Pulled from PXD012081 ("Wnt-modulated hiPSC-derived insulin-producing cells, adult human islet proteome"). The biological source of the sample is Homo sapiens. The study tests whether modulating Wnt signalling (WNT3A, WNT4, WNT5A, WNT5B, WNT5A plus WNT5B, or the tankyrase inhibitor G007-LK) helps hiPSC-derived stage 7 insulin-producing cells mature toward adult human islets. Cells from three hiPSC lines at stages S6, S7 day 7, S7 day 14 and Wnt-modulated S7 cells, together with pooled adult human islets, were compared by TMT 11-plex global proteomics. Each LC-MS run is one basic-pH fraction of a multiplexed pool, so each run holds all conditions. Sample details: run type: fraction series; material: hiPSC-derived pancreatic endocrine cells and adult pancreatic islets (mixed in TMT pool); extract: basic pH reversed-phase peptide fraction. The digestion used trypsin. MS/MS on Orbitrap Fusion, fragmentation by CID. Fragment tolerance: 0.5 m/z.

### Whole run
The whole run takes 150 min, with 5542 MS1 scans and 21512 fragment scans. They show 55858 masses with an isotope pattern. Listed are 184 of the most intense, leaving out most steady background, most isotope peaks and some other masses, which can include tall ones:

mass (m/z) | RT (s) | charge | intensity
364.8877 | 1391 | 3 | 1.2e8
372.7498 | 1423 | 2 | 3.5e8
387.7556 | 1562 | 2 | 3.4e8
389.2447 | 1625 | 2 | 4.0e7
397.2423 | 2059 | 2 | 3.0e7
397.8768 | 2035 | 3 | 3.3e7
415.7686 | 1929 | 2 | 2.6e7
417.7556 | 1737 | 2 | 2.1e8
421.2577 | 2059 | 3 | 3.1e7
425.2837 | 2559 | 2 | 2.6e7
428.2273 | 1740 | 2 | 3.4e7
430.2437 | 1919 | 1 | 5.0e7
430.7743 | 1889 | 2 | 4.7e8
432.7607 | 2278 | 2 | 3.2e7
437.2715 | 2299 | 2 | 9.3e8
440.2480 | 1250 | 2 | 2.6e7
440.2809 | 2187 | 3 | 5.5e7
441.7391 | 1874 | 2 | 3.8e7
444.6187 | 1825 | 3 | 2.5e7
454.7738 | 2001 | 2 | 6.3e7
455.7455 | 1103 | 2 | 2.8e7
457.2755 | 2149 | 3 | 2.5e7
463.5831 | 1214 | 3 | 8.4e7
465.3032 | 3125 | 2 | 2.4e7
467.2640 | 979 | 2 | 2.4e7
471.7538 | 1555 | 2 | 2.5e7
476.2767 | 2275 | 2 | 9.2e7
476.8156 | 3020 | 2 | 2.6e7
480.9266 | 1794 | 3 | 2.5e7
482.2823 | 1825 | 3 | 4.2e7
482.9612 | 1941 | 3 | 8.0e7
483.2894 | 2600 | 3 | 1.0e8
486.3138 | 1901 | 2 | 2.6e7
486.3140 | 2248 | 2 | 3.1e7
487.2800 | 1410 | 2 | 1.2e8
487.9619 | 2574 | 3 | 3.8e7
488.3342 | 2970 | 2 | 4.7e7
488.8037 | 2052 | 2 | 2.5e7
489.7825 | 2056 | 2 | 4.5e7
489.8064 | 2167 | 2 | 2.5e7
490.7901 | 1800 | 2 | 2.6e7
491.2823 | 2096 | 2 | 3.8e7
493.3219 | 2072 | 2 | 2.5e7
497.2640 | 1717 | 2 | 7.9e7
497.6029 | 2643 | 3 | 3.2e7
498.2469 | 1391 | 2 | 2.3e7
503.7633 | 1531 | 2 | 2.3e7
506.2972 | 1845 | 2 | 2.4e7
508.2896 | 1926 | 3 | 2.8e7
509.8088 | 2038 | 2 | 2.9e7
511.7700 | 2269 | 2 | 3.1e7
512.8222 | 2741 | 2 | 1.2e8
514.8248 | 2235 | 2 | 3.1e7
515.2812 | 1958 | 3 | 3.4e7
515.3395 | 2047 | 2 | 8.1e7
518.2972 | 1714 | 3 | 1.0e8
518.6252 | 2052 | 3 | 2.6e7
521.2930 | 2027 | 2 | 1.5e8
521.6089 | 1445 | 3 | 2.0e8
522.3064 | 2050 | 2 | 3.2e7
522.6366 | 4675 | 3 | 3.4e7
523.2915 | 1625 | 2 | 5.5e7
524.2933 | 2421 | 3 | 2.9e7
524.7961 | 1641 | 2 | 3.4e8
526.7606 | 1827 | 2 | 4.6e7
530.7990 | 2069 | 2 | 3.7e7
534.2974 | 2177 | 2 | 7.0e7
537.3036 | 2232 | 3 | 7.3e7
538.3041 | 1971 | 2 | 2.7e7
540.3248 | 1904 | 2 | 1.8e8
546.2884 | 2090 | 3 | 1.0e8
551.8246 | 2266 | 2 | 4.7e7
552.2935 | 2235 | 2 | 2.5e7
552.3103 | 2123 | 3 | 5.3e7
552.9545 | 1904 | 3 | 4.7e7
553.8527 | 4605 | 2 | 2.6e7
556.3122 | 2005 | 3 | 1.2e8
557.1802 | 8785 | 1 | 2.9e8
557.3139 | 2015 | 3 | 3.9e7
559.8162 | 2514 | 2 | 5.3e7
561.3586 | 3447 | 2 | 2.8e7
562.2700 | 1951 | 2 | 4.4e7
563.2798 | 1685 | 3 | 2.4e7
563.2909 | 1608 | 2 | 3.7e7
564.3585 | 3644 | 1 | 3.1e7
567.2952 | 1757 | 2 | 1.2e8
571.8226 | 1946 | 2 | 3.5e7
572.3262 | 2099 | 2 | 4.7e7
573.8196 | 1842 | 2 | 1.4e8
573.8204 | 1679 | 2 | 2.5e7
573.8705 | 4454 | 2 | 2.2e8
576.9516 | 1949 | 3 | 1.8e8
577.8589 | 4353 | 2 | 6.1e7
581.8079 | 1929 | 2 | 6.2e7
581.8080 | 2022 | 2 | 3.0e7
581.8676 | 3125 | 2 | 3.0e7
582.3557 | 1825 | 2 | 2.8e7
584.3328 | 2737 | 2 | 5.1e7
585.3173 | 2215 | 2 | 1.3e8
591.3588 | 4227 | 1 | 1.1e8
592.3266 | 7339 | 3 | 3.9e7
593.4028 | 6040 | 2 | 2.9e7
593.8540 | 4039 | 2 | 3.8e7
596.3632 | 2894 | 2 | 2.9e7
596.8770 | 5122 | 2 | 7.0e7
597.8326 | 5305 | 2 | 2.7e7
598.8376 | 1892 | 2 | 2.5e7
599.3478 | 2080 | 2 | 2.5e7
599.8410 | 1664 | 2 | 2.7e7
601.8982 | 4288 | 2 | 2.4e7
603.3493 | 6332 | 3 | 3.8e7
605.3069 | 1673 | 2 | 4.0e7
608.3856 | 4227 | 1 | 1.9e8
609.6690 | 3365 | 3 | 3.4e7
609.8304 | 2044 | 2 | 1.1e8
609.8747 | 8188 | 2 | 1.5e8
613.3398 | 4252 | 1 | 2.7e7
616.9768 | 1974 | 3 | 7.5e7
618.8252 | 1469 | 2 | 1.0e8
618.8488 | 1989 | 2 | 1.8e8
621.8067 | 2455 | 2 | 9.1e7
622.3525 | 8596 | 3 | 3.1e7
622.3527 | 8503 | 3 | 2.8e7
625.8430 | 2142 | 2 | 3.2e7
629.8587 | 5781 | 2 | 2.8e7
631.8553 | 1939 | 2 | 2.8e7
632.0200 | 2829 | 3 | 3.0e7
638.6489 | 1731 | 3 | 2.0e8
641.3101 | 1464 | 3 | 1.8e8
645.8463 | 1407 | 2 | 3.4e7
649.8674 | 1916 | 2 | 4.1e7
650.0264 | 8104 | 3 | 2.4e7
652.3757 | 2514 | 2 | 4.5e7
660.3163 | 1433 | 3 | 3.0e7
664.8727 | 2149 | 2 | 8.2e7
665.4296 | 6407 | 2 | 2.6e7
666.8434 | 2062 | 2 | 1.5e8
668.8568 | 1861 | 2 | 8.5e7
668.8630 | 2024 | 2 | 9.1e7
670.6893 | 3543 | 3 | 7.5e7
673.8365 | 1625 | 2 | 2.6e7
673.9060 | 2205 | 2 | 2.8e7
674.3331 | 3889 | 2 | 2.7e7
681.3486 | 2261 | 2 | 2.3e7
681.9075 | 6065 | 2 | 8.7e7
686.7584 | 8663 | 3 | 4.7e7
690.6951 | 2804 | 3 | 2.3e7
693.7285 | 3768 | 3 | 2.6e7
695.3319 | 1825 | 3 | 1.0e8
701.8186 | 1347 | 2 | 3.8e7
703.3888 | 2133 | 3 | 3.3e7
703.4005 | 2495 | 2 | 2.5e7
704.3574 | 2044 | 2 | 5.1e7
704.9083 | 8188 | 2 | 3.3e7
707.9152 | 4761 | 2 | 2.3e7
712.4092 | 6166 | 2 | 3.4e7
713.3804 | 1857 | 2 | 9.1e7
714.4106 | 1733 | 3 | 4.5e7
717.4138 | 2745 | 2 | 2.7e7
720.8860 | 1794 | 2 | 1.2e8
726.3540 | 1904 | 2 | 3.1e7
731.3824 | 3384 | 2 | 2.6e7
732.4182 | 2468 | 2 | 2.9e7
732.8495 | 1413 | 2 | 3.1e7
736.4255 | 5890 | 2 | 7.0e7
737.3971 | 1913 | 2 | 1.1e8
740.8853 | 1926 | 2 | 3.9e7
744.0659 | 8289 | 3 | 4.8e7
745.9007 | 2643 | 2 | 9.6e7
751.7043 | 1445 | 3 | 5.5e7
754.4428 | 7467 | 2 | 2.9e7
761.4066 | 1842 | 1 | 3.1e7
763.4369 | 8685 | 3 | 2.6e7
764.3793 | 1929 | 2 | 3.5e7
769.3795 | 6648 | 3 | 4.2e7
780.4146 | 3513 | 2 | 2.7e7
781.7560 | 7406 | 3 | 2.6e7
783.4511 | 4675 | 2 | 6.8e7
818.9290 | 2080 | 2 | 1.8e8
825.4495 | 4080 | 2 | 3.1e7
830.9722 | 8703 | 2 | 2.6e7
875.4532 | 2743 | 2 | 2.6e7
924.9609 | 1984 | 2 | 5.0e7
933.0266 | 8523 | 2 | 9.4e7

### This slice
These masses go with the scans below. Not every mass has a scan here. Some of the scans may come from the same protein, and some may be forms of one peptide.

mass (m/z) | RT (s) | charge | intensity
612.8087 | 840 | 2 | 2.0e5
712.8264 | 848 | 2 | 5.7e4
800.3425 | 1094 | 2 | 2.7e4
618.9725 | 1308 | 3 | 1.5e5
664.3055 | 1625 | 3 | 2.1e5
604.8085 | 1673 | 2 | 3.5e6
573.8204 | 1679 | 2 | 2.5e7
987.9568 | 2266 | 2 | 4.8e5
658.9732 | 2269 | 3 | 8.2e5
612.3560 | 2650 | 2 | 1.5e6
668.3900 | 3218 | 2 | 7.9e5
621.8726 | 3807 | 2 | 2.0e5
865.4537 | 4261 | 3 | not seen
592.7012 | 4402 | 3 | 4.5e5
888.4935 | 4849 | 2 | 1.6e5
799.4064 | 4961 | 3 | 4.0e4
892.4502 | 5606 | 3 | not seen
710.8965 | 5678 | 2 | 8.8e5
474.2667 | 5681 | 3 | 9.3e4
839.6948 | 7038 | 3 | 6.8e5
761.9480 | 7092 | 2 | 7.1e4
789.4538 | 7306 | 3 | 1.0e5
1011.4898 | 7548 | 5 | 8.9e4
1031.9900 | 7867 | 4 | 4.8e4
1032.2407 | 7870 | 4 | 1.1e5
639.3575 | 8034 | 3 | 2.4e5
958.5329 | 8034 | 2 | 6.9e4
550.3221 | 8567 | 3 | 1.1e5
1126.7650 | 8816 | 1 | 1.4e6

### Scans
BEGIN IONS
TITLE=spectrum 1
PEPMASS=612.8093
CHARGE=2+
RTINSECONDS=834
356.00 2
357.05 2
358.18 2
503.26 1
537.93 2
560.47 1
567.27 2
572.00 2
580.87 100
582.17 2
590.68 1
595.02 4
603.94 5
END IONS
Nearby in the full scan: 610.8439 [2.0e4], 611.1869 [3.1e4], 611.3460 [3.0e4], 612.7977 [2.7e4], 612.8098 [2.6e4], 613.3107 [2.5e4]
Peptide call: [+229.1629]-SEM[+15.9949]ESLQR
ID confidence: low, 60%
Lower-ranked matches: none of these, low, 40%
From: Rho GTPase-activating protein 35 (ARHGAP35, Q9NRY4), if the peptide is right
Assigned peaks:
ion	m/z
parent-H2O++	603.94

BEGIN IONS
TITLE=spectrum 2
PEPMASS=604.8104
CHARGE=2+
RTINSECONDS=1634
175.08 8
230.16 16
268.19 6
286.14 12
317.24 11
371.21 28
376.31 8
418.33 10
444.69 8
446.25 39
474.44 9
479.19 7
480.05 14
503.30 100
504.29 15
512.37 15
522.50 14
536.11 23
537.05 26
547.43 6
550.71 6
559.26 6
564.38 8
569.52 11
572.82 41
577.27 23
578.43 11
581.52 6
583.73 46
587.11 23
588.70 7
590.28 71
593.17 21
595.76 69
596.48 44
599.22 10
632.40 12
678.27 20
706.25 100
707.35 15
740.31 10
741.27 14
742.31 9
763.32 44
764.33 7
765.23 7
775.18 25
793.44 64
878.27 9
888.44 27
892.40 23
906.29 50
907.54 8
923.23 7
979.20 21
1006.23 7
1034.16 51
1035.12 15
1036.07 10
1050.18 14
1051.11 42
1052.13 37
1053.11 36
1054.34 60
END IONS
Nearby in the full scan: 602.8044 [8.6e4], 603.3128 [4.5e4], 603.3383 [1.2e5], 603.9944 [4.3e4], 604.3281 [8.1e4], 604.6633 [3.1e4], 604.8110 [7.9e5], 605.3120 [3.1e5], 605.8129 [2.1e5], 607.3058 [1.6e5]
Peptide call: [+229.1629]-SEMESLQR
ID confidence: high, 99%
From: Rho GTPase-activating protein 35 (ARHGAP35, Q9NRY4)
Assigned peaks:
ion	m/z
y1	175.08
y2-NH3	286.14
b1	317.24
a2	418.33
b2	446.25
y4	503.30
y4 isotope	504.29
b3-H2O	559.26
b3	577.27
b3 isotope	578.43
parent-H2O++	595.76
y5	632.40
a4	678.27
b4	706.25
b4 isotope	707.35
y6	763.32
y6 isotope	764.33
b5	793.44
b6-H2O	888.44
y7	892.40
b6	906.29

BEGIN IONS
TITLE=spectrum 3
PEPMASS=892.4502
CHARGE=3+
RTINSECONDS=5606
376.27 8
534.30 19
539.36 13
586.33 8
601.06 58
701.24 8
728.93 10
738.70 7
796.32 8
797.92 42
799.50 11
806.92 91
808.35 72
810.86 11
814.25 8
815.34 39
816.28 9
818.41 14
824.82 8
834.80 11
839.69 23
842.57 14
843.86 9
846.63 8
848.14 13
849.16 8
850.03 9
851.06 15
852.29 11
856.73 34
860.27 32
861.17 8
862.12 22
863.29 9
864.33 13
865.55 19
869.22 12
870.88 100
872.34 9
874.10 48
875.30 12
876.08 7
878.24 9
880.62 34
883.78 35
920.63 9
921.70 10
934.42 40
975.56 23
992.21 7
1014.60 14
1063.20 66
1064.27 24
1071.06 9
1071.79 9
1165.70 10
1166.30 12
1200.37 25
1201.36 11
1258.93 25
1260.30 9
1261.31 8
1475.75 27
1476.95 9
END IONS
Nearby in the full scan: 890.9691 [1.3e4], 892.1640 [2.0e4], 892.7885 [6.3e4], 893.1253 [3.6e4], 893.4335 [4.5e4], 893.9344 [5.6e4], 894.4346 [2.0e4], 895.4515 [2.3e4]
Peptide call: [+229.1629]-SSFGAEPSAPGGGGSPGAC[+57.0215]PALGTK[+229.1629]
ID confidence: fairly high, 90%
From: Reticulon-3 (RTN3, O95197)
Assigned peaks:
ion	m/z
y1	376.27
y3	534.30
y10++	601.06
y13++	701.24
b15++	738.70
y16++	806.92
b6	808.35
y6 or b17++	815.34
y17++	842.57
b18++	851.06
y19++	934.42
y7	975.56
b8	992.21
y22++	1063.20
b22++	1071.79
b15	1475.75

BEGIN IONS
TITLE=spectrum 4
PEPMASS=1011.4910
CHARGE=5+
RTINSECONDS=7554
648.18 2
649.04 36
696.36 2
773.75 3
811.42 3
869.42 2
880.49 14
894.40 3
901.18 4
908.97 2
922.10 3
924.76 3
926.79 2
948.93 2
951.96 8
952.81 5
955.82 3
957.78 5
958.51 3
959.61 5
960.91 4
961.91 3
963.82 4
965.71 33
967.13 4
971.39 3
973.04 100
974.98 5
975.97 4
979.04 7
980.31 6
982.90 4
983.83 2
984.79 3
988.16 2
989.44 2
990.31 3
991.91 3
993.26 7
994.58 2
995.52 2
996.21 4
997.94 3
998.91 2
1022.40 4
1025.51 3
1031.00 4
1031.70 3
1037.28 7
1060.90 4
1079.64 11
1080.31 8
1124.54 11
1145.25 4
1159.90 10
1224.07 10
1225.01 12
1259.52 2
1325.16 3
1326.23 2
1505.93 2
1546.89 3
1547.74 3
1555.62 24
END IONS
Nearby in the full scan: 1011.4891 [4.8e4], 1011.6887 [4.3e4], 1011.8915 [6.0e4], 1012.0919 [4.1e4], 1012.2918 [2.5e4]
Peptide call: [+229.1629]-AVSDWIDEQEK[+229.1629]GSSEQAESDNMDVPPEDDSK[+229.1629]EGAGEQK[+229.1629]
ID confidence: fairly high, 90%
From: Interleukin enhancer-binding factor 3 (ILF3, Q12906)
Assigned peaks:
ion	m/z
b11++	880.49
y14++ or y23-H2O+++	973.04
y16++ or y26+++	1080.31
b16++	1124.54
b17++	1159.90
b18++	1225.01
b24++	1555.62

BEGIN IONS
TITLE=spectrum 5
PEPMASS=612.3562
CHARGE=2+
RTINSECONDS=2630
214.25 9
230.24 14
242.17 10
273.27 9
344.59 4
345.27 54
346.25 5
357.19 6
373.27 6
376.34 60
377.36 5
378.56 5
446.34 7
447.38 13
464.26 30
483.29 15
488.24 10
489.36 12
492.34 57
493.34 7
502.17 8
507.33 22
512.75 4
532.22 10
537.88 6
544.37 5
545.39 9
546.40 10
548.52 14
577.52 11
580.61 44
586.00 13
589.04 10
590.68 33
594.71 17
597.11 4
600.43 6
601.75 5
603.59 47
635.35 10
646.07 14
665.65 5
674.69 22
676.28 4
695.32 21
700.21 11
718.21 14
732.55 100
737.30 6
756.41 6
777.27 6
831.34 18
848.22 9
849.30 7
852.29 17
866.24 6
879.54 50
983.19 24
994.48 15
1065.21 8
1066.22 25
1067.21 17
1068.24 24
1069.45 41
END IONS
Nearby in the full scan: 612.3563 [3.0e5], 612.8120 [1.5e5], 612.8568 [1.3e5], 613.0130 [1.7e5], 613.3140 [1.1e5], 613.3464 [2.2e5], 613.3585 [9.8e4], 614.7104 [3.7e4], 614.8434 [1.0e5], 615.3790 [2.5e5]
Peptide call: [+229.1629]-DFPSTAK[+229.1629]
ID confidence: high, 99%
From: Developmental pluripotency-associated protein 4 (DPPA4, Q7L190)
Assigned peaks:
ion	m/z
b1	345.27
y1	376.34
y1 isotope	377.36
y2	447.38
a2	464.26
b2	492.34
b2 isotope	493.34
y3	548.52
parent-H2O++	603.59
y4	635.35
b4	676.28
y5	732.55
y6	879.54

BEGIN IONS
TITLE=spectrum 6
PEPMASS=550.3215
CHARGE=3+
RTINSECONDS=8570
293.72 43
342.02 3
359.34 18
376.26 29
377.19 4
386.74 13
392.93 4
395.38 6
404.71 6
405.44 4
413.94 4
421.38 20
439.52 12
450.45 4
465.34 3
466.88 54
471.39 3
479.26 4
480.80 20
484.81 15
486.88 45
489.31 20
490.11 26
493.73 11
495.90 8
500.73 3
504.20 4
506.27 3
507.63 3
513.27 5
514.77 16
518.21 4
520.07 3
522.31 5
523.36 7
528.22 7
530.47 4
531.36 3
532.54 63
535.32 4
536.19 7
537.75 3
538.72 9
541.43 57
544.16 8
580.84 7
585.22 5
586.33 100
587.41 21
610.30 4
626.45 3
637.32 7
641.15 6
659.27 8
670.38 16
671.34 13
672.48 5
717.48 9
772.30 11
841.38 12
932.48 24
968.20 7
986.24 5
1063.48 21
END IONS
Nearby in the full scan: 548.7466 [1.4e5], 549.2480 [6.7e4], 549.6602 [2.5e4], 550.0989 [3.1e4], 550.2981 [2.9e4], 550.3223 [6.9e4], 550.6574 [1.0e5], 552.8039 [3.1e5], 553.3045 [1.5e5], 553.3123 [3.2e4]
Peptide call: [+229.1629]-TQSILC[+57.0215]MPIK[+229.1629]
ID confidence: high, 99%
From: cGMP-specific 3',5'-cyclic phosphodiesterase (PDE5A, O76074)
Assigned peaks:
ion	m/z
y3++	293.72
y4++	359.34
y1	376.26
y1 isotope	377.19
b5++	386.74
y5++	439.52
b6++	466.88
y2	489.31
y6++	495.90
a3	518.21
b3-H2O	528.22
b7++	532.54
b8++	580.84
y3	586.33
y3 isotope	587.41
b9++	637.32
b4	659.27
y4	717.48
b5	772.30
b6	932.48
b7	1063.48

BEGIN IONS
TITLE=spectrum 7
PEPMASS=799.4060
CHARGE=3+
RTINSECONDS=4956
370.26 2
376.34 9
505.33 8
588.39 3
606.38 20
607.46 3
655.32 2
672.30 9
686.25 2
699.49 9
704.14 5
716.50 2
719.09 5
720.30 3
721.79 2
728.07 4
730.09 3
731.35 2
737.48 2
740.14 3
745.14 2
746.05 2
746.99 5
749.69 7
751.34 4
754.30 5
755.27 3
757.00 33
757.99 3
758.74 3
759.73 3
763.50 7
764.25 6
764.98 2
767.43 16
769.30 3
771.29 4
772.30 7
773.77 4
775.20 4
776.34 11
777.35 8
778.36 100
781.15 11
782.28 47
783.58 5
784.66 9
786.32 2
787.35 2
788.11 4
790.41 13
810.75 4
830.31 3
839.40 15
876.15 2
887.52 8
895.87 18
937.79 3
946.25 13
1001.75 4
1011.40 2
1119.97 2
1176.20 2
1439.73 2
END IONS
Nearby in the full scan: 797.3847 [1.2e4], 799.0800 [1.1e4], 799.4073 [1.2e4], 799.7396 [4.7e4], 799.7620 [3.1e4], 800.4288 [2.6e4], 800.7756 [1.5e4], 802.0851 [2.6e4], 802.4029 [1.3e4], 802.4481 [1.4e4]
Peptide call: [+229.1629]-SNQISQC[+57.0215]ESEDLGITEK[+229.1629]
ID confidence: fairly high, 90%
From: Protein TASOR 2 (TASOR2, Q5VWN6)
Assigned peaks:
ion	m/z
y1	376.34
y2	505.33
y3-H2O	588.39
y3	606.38
y3 isotope	607.46
b4	672.30
b11++	754.30
y5	776.34
b13++	839.40
b6	887.52
b14++	895.87
b15++	946.25

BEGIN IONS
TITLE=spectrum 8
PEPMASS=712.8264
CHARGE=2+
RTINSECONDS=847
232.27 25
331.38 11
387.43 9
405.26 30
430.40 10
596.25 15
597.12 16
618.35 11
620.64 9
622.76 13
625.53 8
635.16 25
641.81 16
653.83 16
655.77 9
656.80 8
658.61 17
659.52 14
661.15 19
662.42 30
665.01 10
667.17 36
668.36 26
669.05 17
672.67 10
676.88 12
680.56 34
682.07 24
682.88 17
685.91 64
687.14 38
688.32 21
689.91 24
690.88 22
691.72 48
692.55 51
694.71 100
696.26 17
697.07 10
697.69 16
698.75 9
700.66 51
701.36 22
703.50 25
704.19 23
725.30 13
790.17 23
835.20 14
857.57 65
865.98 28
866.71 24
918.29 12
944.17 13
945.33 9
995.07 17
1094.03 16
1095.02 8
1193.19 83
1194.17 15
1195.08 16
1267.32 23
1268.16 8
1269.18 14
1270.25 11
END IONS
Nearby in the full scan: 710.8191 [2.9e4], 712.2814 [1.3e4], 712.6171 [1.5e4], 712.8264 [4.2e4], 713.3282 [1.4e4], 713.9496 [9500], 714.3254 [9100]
Peptide call: [+229.1629]-TVC[+57.0215]AEQC[+57.0215]DGR
ID confidence: high, 99%
From: Receptor tyrosine-protein kinase erbB-4 (ERBB4, Q15303)
Assigned peaks:
ion	m/z
b2	430.40
y5	635.16
b4	661.15
b5	790.17
y7	835.20
b6	918.29
y8	995.07
b8	1193.19
b8 isotope	1194.17

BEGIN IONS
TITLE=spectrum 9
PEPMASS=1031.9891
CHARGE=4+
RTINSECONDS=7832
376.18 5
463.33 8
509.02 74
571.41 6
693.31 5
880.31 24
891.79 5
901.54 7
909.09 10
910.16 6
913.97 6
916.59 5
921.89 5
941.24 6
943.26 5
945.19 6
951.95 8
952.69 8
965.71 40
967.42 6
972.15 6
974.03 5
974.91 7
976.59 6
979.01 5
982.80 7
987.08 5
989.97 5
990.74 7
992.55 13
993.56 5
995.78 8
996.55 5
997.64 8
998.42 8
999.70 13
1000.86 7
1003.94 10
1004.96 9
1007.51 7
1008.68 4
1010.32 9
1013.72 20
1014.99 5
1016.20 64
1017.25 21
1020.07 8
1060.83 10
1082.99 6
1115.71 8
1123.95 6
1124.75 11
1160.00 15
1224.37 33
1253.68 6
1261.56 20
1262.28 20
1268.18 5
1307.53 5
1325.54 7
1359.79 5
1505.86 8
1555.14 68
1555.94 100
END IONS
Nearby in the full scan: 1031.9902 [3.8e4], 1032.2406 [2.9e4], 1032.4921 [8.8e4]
Relative to scan 4, the neutral mass is about 928.49 Da lighter. Shared peaks include scan 4's b11++, b16++ and b17++.
Peptide call: [+229.1629]-AVSDWIDEQEK[+229.1629]GSSEQAESDNMDVPPEDDSK[+229.1629]
ID confidence: high, 99%
From: Interleukin enhancer-binding factor 3 (ILF3, Q12906)
Assigned peaks:
ion	m/z
y1	376.18
y2	463.33
y7++ or b7++	509.02
y4	693.31
b11++	880.31
b12++	909.09
b14++	995.78
y16++	1003.94
y7 or b7	1016.20
b15++	1060.83
b16++	1124.75
b17++	1160.00
b18++	1224.37
b19++	1268.18
b20++	1325.54
b23++	1505.86
y24++ or b24++	1555.14

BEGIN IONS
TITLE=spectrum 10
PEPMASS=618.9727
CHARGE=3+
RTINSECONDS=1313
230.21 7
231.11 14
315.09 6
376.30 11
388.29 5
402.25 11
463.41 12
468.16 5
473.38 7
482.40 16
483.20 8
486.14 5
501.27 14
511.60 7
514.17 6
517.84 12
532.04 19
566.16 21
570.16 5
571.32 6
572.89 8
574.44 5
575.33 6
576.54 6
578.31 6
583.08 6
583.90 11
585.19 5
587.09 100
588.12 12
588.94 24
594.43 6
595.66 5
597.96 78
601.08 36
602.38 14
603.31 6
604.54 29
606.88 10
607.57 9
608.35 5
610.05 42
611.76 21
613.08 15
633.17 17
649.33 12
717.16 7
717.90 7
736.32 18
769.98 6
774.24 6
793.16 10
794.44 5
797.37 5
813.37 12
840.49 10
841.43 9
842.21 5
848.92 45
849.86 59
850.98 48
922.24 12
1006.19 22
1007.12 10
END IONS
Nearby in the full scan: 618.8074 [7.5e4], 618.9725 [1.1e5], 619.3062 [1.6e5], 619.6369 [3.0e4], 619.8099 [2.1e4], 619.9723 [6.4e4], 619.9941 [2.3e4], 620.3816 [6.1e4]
Peptide call: [+229.1629]-SK[+229.1629]EC[+57.0215]VC[+57.0215]PNC[+57.0215]SR
ID confidence: fairly high, 90%
From: Ataxin-7-like protein 3 (ATXN7L3, Q14CW9)
Assigned peaks:
ion	m/z
b3++	402.25
b4++	482.40
y8-H2O++	517.84
b5++	532.04
b6++	611.76
parent-H2O+++	613.08
y5	633.17
y10++	769.98
y6	793.16
b9++	797.37

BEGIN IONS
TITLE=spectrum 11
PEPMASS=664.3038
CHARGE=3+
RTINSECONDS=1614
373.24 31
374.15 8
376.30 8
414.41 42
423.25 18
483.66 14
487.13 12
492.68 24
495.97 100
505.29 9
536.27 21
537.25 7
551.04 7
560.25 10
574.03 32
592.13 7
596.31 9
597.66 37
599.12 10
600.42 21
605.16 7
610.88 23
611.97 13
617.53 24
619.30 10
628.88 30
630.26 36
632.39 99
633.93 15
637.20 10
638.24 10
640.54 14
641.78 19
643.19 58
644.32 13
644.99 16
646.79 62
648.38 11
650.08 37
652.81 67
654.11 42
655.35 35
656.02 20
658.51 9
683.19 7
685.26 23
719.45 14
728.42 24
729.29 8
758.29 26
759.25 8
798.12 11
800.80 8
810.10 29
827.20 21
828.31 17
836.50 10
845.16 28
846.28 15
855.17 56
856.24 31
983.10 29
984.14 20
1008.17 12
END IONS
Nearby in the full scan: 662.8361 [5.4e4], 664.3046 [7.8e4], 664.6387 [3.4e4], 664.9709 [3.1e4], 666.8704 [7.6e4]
Peptide call: [+229.1629]-SSPEQSYQGDM[+15.9949]YPTR
ID confidence: high, 99%
From: G-protein coupled receptor family C group 5 member C (GPRC5C, Q9NQ84)
Assigned peaks:
ion	m/z
y3	373.24
y3 isotope	374.15
a2	376.30
y4	536.27
y4 isotope	537.25
y9++	574.03
b9++	597.66
y10++	617.53
b4	630.26
parent-H2O+++	658.51
y5	683.19
b11++	728.42
b5	758.29
b5 isotope	759.25
y6	798.12
b12-H2O++	800.80
b6-H2O	827.20
b6	845.16
b6 isotope	846.28
y7	855.17
y7 isotope	856.24
y8	983.10
y8 isotope	984.14

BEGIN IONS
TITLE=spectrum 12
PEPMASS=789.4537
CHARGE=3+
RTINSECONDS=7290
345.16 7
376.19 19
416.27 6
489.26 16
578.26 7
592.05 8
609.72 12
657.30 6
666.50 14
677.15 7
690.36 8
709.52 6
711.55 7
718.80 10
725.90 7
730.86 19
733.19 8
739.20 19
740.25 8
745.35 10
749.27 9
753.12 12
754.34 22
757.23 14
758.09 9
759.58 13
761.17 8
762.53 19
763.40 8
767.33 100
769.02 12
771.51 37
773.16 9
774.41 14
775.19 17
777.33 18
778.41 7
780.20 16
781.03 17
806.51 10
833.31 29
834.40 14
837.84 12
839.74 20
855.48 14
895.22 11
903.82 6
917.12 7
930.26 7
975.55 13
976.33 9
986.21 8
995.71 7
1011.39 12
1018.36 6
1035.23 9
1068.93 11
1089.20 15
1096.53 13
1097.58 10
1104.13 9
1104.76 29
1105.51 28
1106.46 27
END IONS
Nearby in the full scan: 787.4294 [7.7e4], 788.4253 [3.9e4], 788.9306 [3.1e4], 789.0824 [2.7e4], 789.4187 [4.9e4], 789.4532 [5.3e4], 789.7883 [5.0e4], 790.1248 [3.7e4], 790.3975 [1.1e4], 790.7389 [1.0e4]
Peptide call: [+229.1629]-DALQGFK[+229.1629]ITQNNAMK[+229.1629]
ID confidence: high, 99%
From: U1 small nuclear ribonucleoprotein A (SNRPA, P09012)
Assigned peaks:
ion	m/z
b1	345.16
y1	376.19
b2	416.27
y2-H2O	489.26
y3	578.26
b7++	609.72
b4	657.30
b8++	666.50
b10++	781.03
y5	806.51
b11++	837.84
y11++	855.48
b12++	895.22

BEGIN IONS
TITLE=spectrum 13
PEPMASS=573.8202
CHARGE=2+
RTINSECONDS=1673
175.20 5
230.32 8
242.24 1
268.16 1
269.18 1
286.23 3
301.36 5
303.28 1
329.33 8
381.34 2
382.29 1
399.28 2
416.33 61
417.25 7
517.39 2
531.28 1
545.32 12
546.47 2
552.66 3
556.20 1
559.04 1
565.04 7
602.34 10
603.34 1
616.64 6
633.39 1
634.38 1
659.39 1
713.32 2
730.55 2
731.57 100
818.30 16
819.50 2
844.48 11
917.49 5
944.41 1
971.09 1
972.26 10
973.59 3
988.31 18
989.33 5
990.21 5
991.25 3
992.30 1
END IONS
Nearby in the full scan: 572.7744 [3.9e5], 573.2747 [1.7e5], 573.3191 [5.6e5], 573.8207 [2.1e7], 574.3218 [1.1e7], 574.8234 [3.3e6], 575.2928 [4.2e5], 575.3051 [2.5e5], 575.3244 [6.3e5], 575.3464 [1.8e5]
Peptide call: [+229.1629]-VSEADIQR
ID confidence: high, 99%
From: Neuroendocrine protein 7B2 (SCG5, P05408)
Assigned peaks:
ion	m/z
y1	175.20
y2-NH3	286.23
a1	301.36
y2	303.28
b1	329.33
y3 or b2	416.33
b3	545.32
b3 isotope	546.47
parent-H2O++	565.04
y5	602.34
y5 isotope	603.34
y6	731.57
y7	818.30
b6	844.48

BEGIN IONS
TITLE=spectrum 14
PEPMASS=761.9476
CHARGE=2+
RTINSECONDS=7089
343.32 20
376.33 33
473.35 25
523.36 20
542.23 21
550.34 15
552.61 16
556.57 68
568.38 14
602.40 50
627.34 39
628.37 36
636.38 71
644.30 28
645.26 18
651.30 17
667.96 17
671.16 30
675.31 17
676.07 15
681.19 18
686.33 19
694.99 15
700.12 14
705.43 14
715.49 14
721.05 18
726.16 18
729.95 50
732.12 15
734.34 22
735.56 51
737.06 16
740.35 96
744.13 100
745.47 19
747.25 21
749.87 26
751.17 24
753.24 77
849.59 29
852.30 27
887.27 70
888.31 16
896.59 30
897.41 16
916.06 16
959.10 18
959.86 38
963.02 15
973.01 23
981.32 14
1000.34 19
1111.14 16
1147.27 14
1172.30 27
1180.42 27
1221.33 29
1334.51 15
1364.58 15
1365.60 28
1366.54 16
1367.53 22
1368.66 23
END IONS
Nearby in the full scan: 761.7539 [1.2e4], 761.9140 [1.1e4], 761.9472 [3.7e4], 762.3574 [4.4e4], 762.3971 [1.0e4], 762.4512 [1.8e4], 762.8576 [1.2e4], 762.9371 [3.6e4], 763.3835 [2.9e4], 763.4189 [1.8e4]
Peptide call: [+229.1629]-LAQETDIFK[+229.1629]
ID confidence: high, 99%
From: 40S small subunit processome assembly factor 1 (FSAF1, Q8NDD1)
Assigned peaks:
ion	m/z
b1	343.32
y4++ or y1	376.33
y2	523.36
b3	542.23
y3	636.38
b4	671.16
y4-NH3	734.34
y4	751.17
parent-H2O++	753.24
y5	852.30
b6	887.27
b6 isotope	888.31
y6	981.32
b7	1000.34
b8	1147.27
y8	1180.42

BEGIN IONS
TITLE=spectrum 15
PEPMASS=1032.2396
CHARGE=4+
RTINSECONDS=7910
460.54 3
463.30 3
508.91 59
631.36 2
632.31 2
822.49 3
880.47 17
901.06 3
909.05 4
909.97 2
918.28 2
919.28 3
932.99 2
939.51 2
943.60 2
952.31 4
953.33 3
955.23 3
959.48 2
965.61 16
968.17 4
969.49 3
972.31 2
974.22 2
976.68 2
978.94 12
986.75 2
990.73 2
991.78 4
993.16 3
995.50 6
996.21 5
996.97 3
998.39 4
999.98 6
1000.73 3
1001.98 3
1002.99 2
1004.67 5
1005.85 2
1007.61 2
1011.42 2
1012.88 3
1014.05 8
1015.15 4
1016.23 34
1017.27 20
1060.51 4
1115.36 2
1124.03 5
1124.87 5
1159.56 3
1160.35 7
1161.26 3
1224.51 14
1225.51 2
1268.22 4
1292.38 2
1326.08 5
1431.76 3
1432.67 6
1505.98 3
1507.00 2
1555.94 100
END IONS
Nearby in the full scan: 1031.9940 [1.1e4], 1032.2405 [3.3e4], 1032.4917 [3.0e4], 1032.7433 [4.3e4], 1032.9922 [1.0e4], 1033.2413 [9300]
Peptide call: [+229.1629]-AVSDWIDEQEK[+229.1629]GSSEQAESDNMDVPPEDDSK[+229.1629] picked at isotope +1
ID confidence: fairly high, 85%
Lower-ranked matches: none of these, very low, 15%
From: Interleukin enhancer-binding factor 3 (ILF3, Q12906)
Assigned peaks:
ion	m/z
y2	463.30
y7++ or b7++	508.91
y5	822.49
b11++	880.47
y15++	939.51
y7 or b7	1016.23
b15++	1060.51
b18++	1224.51
b19++	1268.22

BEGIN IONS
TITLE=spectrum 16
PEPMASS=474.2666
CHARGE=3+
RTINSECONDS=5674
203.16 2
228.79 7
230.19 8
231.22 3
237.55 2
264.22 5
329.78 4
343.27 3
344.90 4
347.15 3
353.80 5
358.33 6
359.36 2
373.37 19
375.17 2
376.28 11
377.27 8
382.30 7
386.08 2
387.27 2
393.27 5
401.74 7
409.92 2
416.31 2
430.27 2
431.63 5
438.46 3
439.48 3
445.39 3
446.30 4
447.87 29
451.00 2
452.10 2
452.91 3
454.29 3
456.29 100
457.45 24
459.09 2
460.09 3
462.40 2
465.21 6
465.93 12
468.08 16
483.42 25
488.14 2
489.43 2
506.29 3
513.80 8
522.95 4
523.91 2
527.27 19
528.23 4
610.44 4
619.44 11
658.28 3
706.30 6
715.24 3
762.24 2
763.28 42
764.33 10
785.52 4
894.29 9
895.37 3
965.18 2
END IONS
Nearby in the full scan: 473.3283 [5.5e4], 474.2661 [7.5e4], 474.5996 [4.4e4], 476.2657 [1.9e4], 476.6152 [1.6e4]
Peptide call: [+229.1629]-IYISGMAPRPS
ID confidence: high, 99%
From: Vitronectin (VTN, P04004)
Assigned peaks:
ion	m/z
y5++	264.22
y6++	329.78
b1	343.27
y7++	358.33
b5-H2O++	373.37
y8++	401.74
b6++	447.87
y4	456.29
y4 isotope	457.45
b7++	483.42
b2	506.29
y5	527.27
y5 isotope	528.23
b3	619.44
b4	706.30
y7	715.24
b5	763.28
b5 isotope	764.33
b6	894.29
b6 isotope	895.37

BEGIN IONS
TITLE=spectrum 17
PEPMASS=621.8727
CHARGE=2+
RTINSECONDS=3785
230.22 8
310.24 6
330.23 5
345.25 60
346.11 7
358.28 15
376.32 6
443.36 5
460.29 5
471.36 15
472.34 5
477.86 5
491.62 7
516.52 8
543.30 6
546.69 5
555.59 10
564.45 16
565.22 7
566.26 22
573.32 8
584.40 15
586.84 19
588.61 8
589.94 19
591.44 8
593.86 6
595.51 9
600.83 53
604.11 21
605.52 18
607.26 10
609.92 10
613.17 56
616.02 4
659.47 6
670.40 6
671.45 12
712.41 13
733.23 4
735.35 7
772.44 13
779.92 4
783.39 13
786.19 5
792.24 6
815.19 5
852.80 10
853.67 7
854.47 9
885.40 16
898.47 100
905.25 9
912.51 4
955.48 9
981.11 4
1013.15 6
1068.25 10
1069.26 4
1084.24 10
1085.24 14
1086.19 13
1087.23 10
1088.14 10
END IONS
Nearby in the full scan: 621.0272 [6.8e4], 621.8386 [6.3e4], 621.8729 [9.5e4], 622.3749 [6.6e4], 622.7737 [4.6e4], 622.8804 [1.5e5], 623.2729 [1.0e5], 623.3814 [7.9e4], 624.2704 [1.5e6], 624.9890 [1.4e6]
Peptide call: [+229.1629]-QILQADGLR
ID confidence: high, 99%
From: Solute carrier family 25 member 44 (SLC25A44, Q96H78)
Assigned peaks:
ion	m/z
y3	345.25
b1	358.28
y4	460.29
b2	471.36
b2 isotope	472.34
b3-H2O	566.26
b3	584.40
parent-H2O++	613.17
y6	659.47
b4	712.41
y7	772.44
b5	783.39
y8	885.40
b6	898.47
b7	955.48

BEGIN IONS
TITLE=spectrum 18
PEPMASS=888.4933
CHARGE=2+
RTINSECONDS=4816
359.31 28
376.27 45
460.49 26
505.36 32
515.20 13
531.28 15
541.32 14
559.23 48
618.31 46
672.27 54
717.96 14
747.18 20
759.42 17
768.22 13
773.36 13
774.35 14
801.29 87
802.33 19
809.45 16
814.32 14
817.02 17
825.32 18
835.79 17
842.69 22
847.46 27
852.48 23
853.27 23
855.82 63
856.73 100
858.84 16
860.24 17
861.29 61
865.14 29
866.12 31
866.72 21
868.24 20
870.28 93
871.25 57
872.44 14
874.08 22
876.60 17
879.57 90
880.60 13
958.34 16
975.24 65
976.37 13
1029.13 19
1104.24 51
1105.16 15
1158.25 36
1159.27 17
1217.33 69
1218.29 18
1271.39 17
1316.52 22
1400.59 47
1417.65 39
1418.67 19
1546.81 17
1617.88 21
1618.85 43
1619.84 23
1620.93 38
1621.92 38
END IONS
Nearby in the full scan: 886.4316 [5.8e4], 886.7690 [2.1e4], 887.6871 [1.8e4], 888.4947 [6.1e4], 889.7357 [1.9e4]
Peptide call: [+229.1629]-ETVLENNELEK[+229.1629]
ID confidence: high, 99%
From: E3 ubiquitin-protein ligase listerin (LTN1, O94822)
Assigned peaks:
ion	m/z
b1 or y1-NH3	359.31
y1	376.27
y2	505.36
a3	531.28
b3-H2O	541.32
b3	559.23
y3	618.31
b4	672.27
y4	747.18
a5	773.36
b5	801.29
b5 isotope	802.33
y5	861.29
parent-H2O++	879.57
y6-NH3	958.34
y6	975.24
y6 isotope	976.37
y7	1104.24
y7 isotope	1105.16
b8	1158.25
b8 isotope	1159.27
y8	1217.33
y8 isotope	1218.29
b9	1271.39
y9	1316.52
b10	1400.59
y10	1417.65
y10 isotope	1418.67

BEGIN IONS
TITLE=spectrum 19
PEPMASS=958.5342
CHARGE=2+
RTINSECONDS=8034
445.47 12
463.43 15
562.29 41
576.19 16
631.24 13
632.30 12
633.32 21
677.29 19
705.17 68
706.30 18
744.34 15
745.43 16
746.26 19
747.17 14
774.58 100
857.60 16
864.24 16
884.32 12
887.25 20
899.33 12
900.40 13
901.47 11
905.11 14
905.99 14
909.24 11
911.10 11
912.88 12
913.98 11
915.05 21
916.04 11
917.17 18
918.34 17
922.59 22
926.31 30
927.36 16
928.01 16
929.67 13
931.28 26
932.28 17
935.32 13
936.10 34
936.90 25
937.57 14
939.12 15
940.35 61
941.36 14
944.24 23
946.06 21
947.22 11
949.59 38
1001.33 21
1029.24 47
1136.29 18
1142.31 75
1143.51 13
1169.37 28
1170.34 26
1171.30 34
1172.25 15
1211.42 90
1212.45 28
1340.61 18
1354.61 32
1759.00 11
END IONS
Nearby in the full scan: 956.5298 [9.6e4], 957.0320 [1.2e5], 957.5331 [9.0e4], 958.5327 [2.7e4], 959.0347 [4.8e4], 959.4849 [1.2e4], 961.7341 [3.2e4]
Peptide call: [+229.1629]-NTMEPLNIPDVSK[+229.1629]
ID confidence: high, 99%
From: cGMP-specific 3',5'-cyclic phosphodiesterase (PDE5A, O76074)
Assigned peaks:
ion	m/z
y3	562.29
b3	576.19
y4	677.29
b4	705.17
b4 isotope	706.30
y6	887.25
b6	915.05
b6 isotope	916.04
parent-H2O++	949.59
y7	1001.33
b7	1029.24
b8	1142.31
b8 isotope	1143.51
y9	1211.42
y9 isotope	1212.45
y10	1340.61
b10	1354.61

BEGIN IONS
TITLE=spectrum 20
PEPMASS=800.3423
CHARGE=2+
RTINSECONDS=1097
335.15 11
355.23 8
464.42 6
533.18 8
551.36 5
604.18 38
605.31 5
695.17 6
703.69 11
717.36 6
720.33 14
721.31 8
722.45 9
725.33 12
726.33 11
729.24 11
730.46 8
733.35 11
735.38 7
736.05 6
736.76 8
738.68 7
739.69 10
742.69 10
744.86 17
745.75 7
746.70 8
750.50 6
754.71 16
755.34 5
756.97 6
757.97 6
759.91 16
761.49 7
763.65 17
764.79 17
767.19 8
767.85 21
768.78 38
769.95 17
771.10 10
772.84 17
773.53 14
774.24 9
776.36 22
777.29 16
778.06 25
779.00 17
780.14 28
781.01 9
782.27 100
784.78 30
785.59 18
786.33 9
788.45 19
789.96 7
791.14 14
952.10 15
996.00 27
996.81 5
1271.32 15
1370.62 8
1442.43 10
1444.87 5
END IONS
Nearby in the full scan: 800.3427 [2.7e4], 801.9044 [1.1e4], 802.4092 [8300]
Peptide call: [+229.1629]-VC[+57.0215]DC[+57.0215]STPSEC[+57.0215]R
ID confidence: fairly high, 90%
From: Desmocollin-1 (DSC1, Q08554), a common contaminant
Assigned peaks:
ion	m/z
y2	335.15
y4-H2O	533.18
y4	551.36
b3	604.18
b3 isotope	605.31
a4	736.05
parent-H2O++	791.14
y10	1271.32

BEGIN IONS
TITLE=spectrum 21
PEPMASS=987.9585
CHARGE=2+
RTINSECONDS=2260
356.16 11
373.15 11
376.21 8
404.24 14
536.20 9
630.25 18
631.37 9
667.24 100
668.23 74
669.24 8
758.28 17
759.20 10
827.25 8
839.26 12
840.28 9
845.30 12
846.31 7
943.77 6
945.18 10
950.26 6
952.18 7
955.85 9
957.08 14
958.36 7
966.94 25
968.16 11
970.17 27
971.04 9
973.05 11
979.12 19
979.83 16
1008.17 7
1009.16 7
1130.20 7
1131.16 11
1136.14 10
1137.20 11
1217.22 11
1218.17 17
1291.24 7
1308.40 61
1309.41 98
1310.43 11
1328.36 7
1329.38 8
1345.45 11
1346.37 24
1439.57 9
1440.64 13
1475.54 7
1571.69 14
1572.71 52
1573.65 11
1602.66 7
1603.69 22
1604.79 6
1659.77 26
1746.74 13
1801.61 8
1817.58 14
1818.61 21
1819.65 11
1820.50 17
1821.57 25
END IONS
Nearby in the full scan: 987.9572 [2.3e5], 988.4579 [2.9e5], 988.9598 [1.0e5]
Relative to scan 11, this peptide measures about 15.99 Da lighter. Recurring here: that scan's b4, b5, b6, y3 and y4. Moved by the same mass: scan 11's y5 to 667.24, y7 to 839.26.
Peptide call: [+229.1629]-SSPEQSYQGDMYPTR
ID confidence: high, 99%
From: G-protein coupled receptor family C group 5 member C (GPRC5C, Q9NQ84)
Assigned peaks:
ion	m/z
y3-NH3	356.16
y3	373.15
a2	376.21
b2	404.24
y4	536.20
b4	630.25
b4 isotope	631.37
y5	667.24
b5	758.28
b5 isotope	759.20
b6-H2O	827.25
y7	839.26
b6	845.30
b6 isotope	846.31
y8-NH3	950.26
parent-H2O++	979.12
b7	1008.17
y9	1130.20
y10	1217.22
b10	1308.40
y11-NH3	1328.36
y11	1345.45
b11	1439.57
y13	1571.69
b12	1602.66

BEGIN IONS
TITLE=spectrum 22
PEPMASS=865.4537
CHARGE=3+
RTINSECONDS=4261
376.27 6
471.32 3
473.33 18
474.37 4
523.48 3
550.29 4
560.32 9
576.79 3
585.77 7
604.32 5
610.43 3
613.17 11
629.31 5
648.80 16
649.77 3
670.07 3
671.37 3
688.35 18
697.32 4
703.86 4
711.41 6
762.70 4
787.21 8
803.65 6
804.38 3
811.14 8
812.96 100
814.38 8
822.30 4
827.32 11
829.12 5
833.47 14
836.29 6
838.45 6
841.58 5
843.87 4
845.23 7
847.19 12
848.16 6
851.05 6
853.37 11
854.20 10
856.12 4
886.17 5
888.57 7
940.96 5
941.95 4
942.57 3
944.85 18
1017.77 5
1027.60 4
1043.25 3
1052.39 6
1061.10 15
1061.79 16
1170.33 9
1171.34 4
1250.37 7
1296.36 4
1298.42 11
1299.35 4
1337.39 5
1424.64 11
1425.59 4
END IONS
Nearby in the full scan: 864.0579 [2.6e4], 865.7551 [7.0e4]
Peptide call: [+229.1629]-QISSSSTGC[+57.0215]LSSPNATVQSPK[+229.1629]
ID confidence: high, 99%
From: Influenza virus NS1A-binding protein (IVNS1ABP, Q9Y6Y0)
Assigned peaks:
ion	m/z
y1	376.27
b2	471.32
y2	473.33
y2 isotope	474.37
y3	560.32
y10++	629.31
y4-NH3	671.37
y4	688.35
y7-NH3	942.57
b17-H2O++	944.85
b19++	1061.79
y9	1170.33
y9 isotope	1171.34
b12	1424.64
b12 isotope	1425.59

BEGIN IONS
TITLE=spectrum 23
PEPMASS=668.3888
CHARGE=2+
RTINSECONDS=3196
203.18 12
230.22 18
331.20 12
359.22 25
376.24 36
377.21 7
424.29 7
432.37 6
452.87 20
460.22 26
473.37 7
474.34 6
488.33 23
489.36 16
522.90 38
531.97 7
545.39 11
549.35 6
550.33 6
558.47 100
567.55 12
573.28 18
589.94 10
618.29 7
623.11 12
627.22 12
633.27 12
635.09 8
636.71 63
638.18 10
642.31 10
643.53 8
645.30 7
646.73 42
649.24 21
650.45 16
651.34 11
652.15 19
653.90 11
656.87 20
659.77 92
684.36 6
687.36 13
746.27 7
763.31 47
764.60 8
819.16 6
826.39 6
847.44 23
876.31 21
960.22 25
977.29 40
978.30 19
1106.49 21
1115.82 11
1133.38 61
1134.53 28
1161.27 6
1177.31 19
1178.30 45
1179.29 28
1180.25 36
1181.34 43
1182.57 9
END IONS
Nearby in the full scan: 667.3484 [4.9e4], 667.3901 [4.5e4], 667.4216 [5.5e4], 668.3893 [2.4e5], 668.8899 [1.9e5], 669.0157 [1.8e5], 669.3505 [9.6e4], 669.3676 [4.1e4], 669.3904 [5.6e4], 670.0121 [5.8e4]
Peptide call: [+229.1629]-ETINC[+57.0215]LK[+229.1629]
ID confidence: high, 99%
From: YEATS domain-containing protein 4 (YEATS4, O95619)
Assigned peaks:
ion	m/z
a1	331.20
b1 or y1-NH3	359.22
y1	376.24
y1 isotope	377.21
a2	432.37
b2	460.22
a3	545.39
b3	573.28
y3	649.24
parent-H2O++	659.77
b4	687.36
y4-NH3	746.27
y4	763.31
b5	847.44
y5	876.31
b6	960.22
y6	977.29
y6 isotope	978.30

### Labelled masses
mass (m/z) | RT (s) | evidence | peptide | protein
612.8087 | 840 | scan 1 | [+229.1629]-SEM[+15.9949]ESLQR (uncertain) | ARHGAP35, if the peptide is right
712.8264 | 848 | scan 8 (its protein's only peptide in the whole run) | [+229.1629]-TVC[+57.0215]AEQC[+57.0215]DGR | ERBB4 (rests on one peptide)
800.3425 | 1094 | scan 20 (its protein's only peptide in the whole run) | [+229.1629]-VC[+57.0215]DC[+57.0215]STPSEC[+57.0215]R | DSC1, a contaminant (rests on one peptide)
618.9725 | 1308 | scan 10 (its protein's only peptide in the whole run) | [+229.1629]-SK[+229.1629]EC[+57.0215]VC[+57.0215]PNC[+57.0215]SR | ATXN7L3 (rests on one peptide)
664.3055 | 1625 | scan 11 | [+229.1629]-SSPEQSYQGDM[+15.9949]YPTR | GPRC5C
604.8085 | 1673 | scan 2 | [+229.1629]-SEMESLQR | ARHGAP35
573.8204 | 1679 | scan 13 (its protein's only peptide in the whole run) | [+229.1629]-VSEADIQR | SCG5 (rests on one peptide)
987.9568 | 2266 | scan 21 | [+229.1629]-SSPEQSYQGDMYPTR | GPRC5C
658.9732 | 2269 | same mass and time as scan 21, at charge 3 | [+229.1629]-SSPEQSYQGDMYPTR | GPRC5C
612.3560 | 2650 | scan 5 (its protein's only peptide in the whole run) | [+229.1629]-DFPSTAK[+229.1629] | DPPA4 (rests on one peptide)
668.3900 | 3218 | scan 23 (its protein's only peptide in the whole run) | [+229.1629]-ETINC[+57.0215]LK[+229.1629] | YEATS4 (rests on one peptide)
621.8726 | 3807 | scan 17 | [+229.1629]-QILQADGLR | SLC25A44
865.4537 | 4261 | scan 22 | [+229.1629]-QISSSSTGC[+57.0215]LSSPNATVQSPK[+229.1629] | IVNS1ABP
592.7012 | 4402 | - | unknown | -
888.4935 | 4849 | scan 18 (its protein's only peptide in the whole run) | [+229.1629]-ETVLENNELEK[+229.1629] | LTN1 (rests on one peptide)
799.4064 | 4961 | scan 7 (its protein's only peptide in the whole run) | [+229.1629]-SNQISQC[+57.0215]ESEDLGITEK[+229.1629] | TASOR2 (rests on one peptide)
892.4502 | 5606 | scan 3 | [+229.1629]-SSFGAEPSAPGGGGSPGAC[+57.0215]PALGTK[+229.1629] | RTN3
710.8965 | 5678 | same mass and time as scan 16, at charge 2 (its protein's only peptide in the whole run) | [+229.1629]-IYISGMAPRPS | VTN (rests on one peptide)
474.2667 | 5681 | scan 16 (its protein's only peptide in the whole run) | [+229.1629]-IYISGMAPRPS | VTN (rests on one peptide)
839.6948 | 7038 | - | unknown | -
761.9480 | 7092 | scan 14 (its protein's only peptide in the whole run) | [+229.1629]-LAQETDIFK[+229.1629] | FSAF1 (rests on one peptide)
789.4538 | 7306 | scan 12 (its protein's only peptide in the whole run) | [+229.1629]-DALQGFK[+229.1629]ITQNNAMK[+229.1629] | SNRPA (rests on one peptide)
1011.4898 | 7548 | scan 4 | [+229.1629]-AVSDWIDEQEK[+229.1629]GSSEQAESDNMDVPPEDDSK[+229.1629]EGAGEQK[+229.1629] | ILF3
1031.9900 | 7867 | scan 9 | [+229.1629]-AVSDWIDEQEK[+229.1629]GSSEQAESDNMDVPPEDDSK[+229.1629] | ILF3
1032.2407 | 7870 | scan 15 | [+229.1629]-AVSDWIDEQEK[+229.1629]GSSEQAESDNMDVPPEDDSK[+229.1629] picked at isotope +1 | ILF3
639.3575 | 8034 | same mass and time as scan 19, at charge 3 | [+229.1629]-NTMEPLNIPDVSK[+229.1629] | PDE5A
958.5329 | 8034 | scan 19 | [+229.1629]-NTMEPLNIPDVSK[+229.1629] | PDE5A
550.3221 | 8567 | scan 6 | [+229.1629]-TQSILC[+57.0215]MPIK[+229.1629] | PDE5A
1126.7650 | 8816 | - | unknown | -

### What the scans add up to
- Scans 4, 9 and 15: 2 peptides of Interleukin enhancer-binding factor 3 (ILF3, Q12906). These scans cover residues 44-81 of its 894 residues.
- Scans 6 and 19: 2 peptides of cGMP-specific 3',5'-cyclic phosphodiesterase (PDE5A, O76074). These scans cover residues 263-272 and 417-429 of its 875 residues.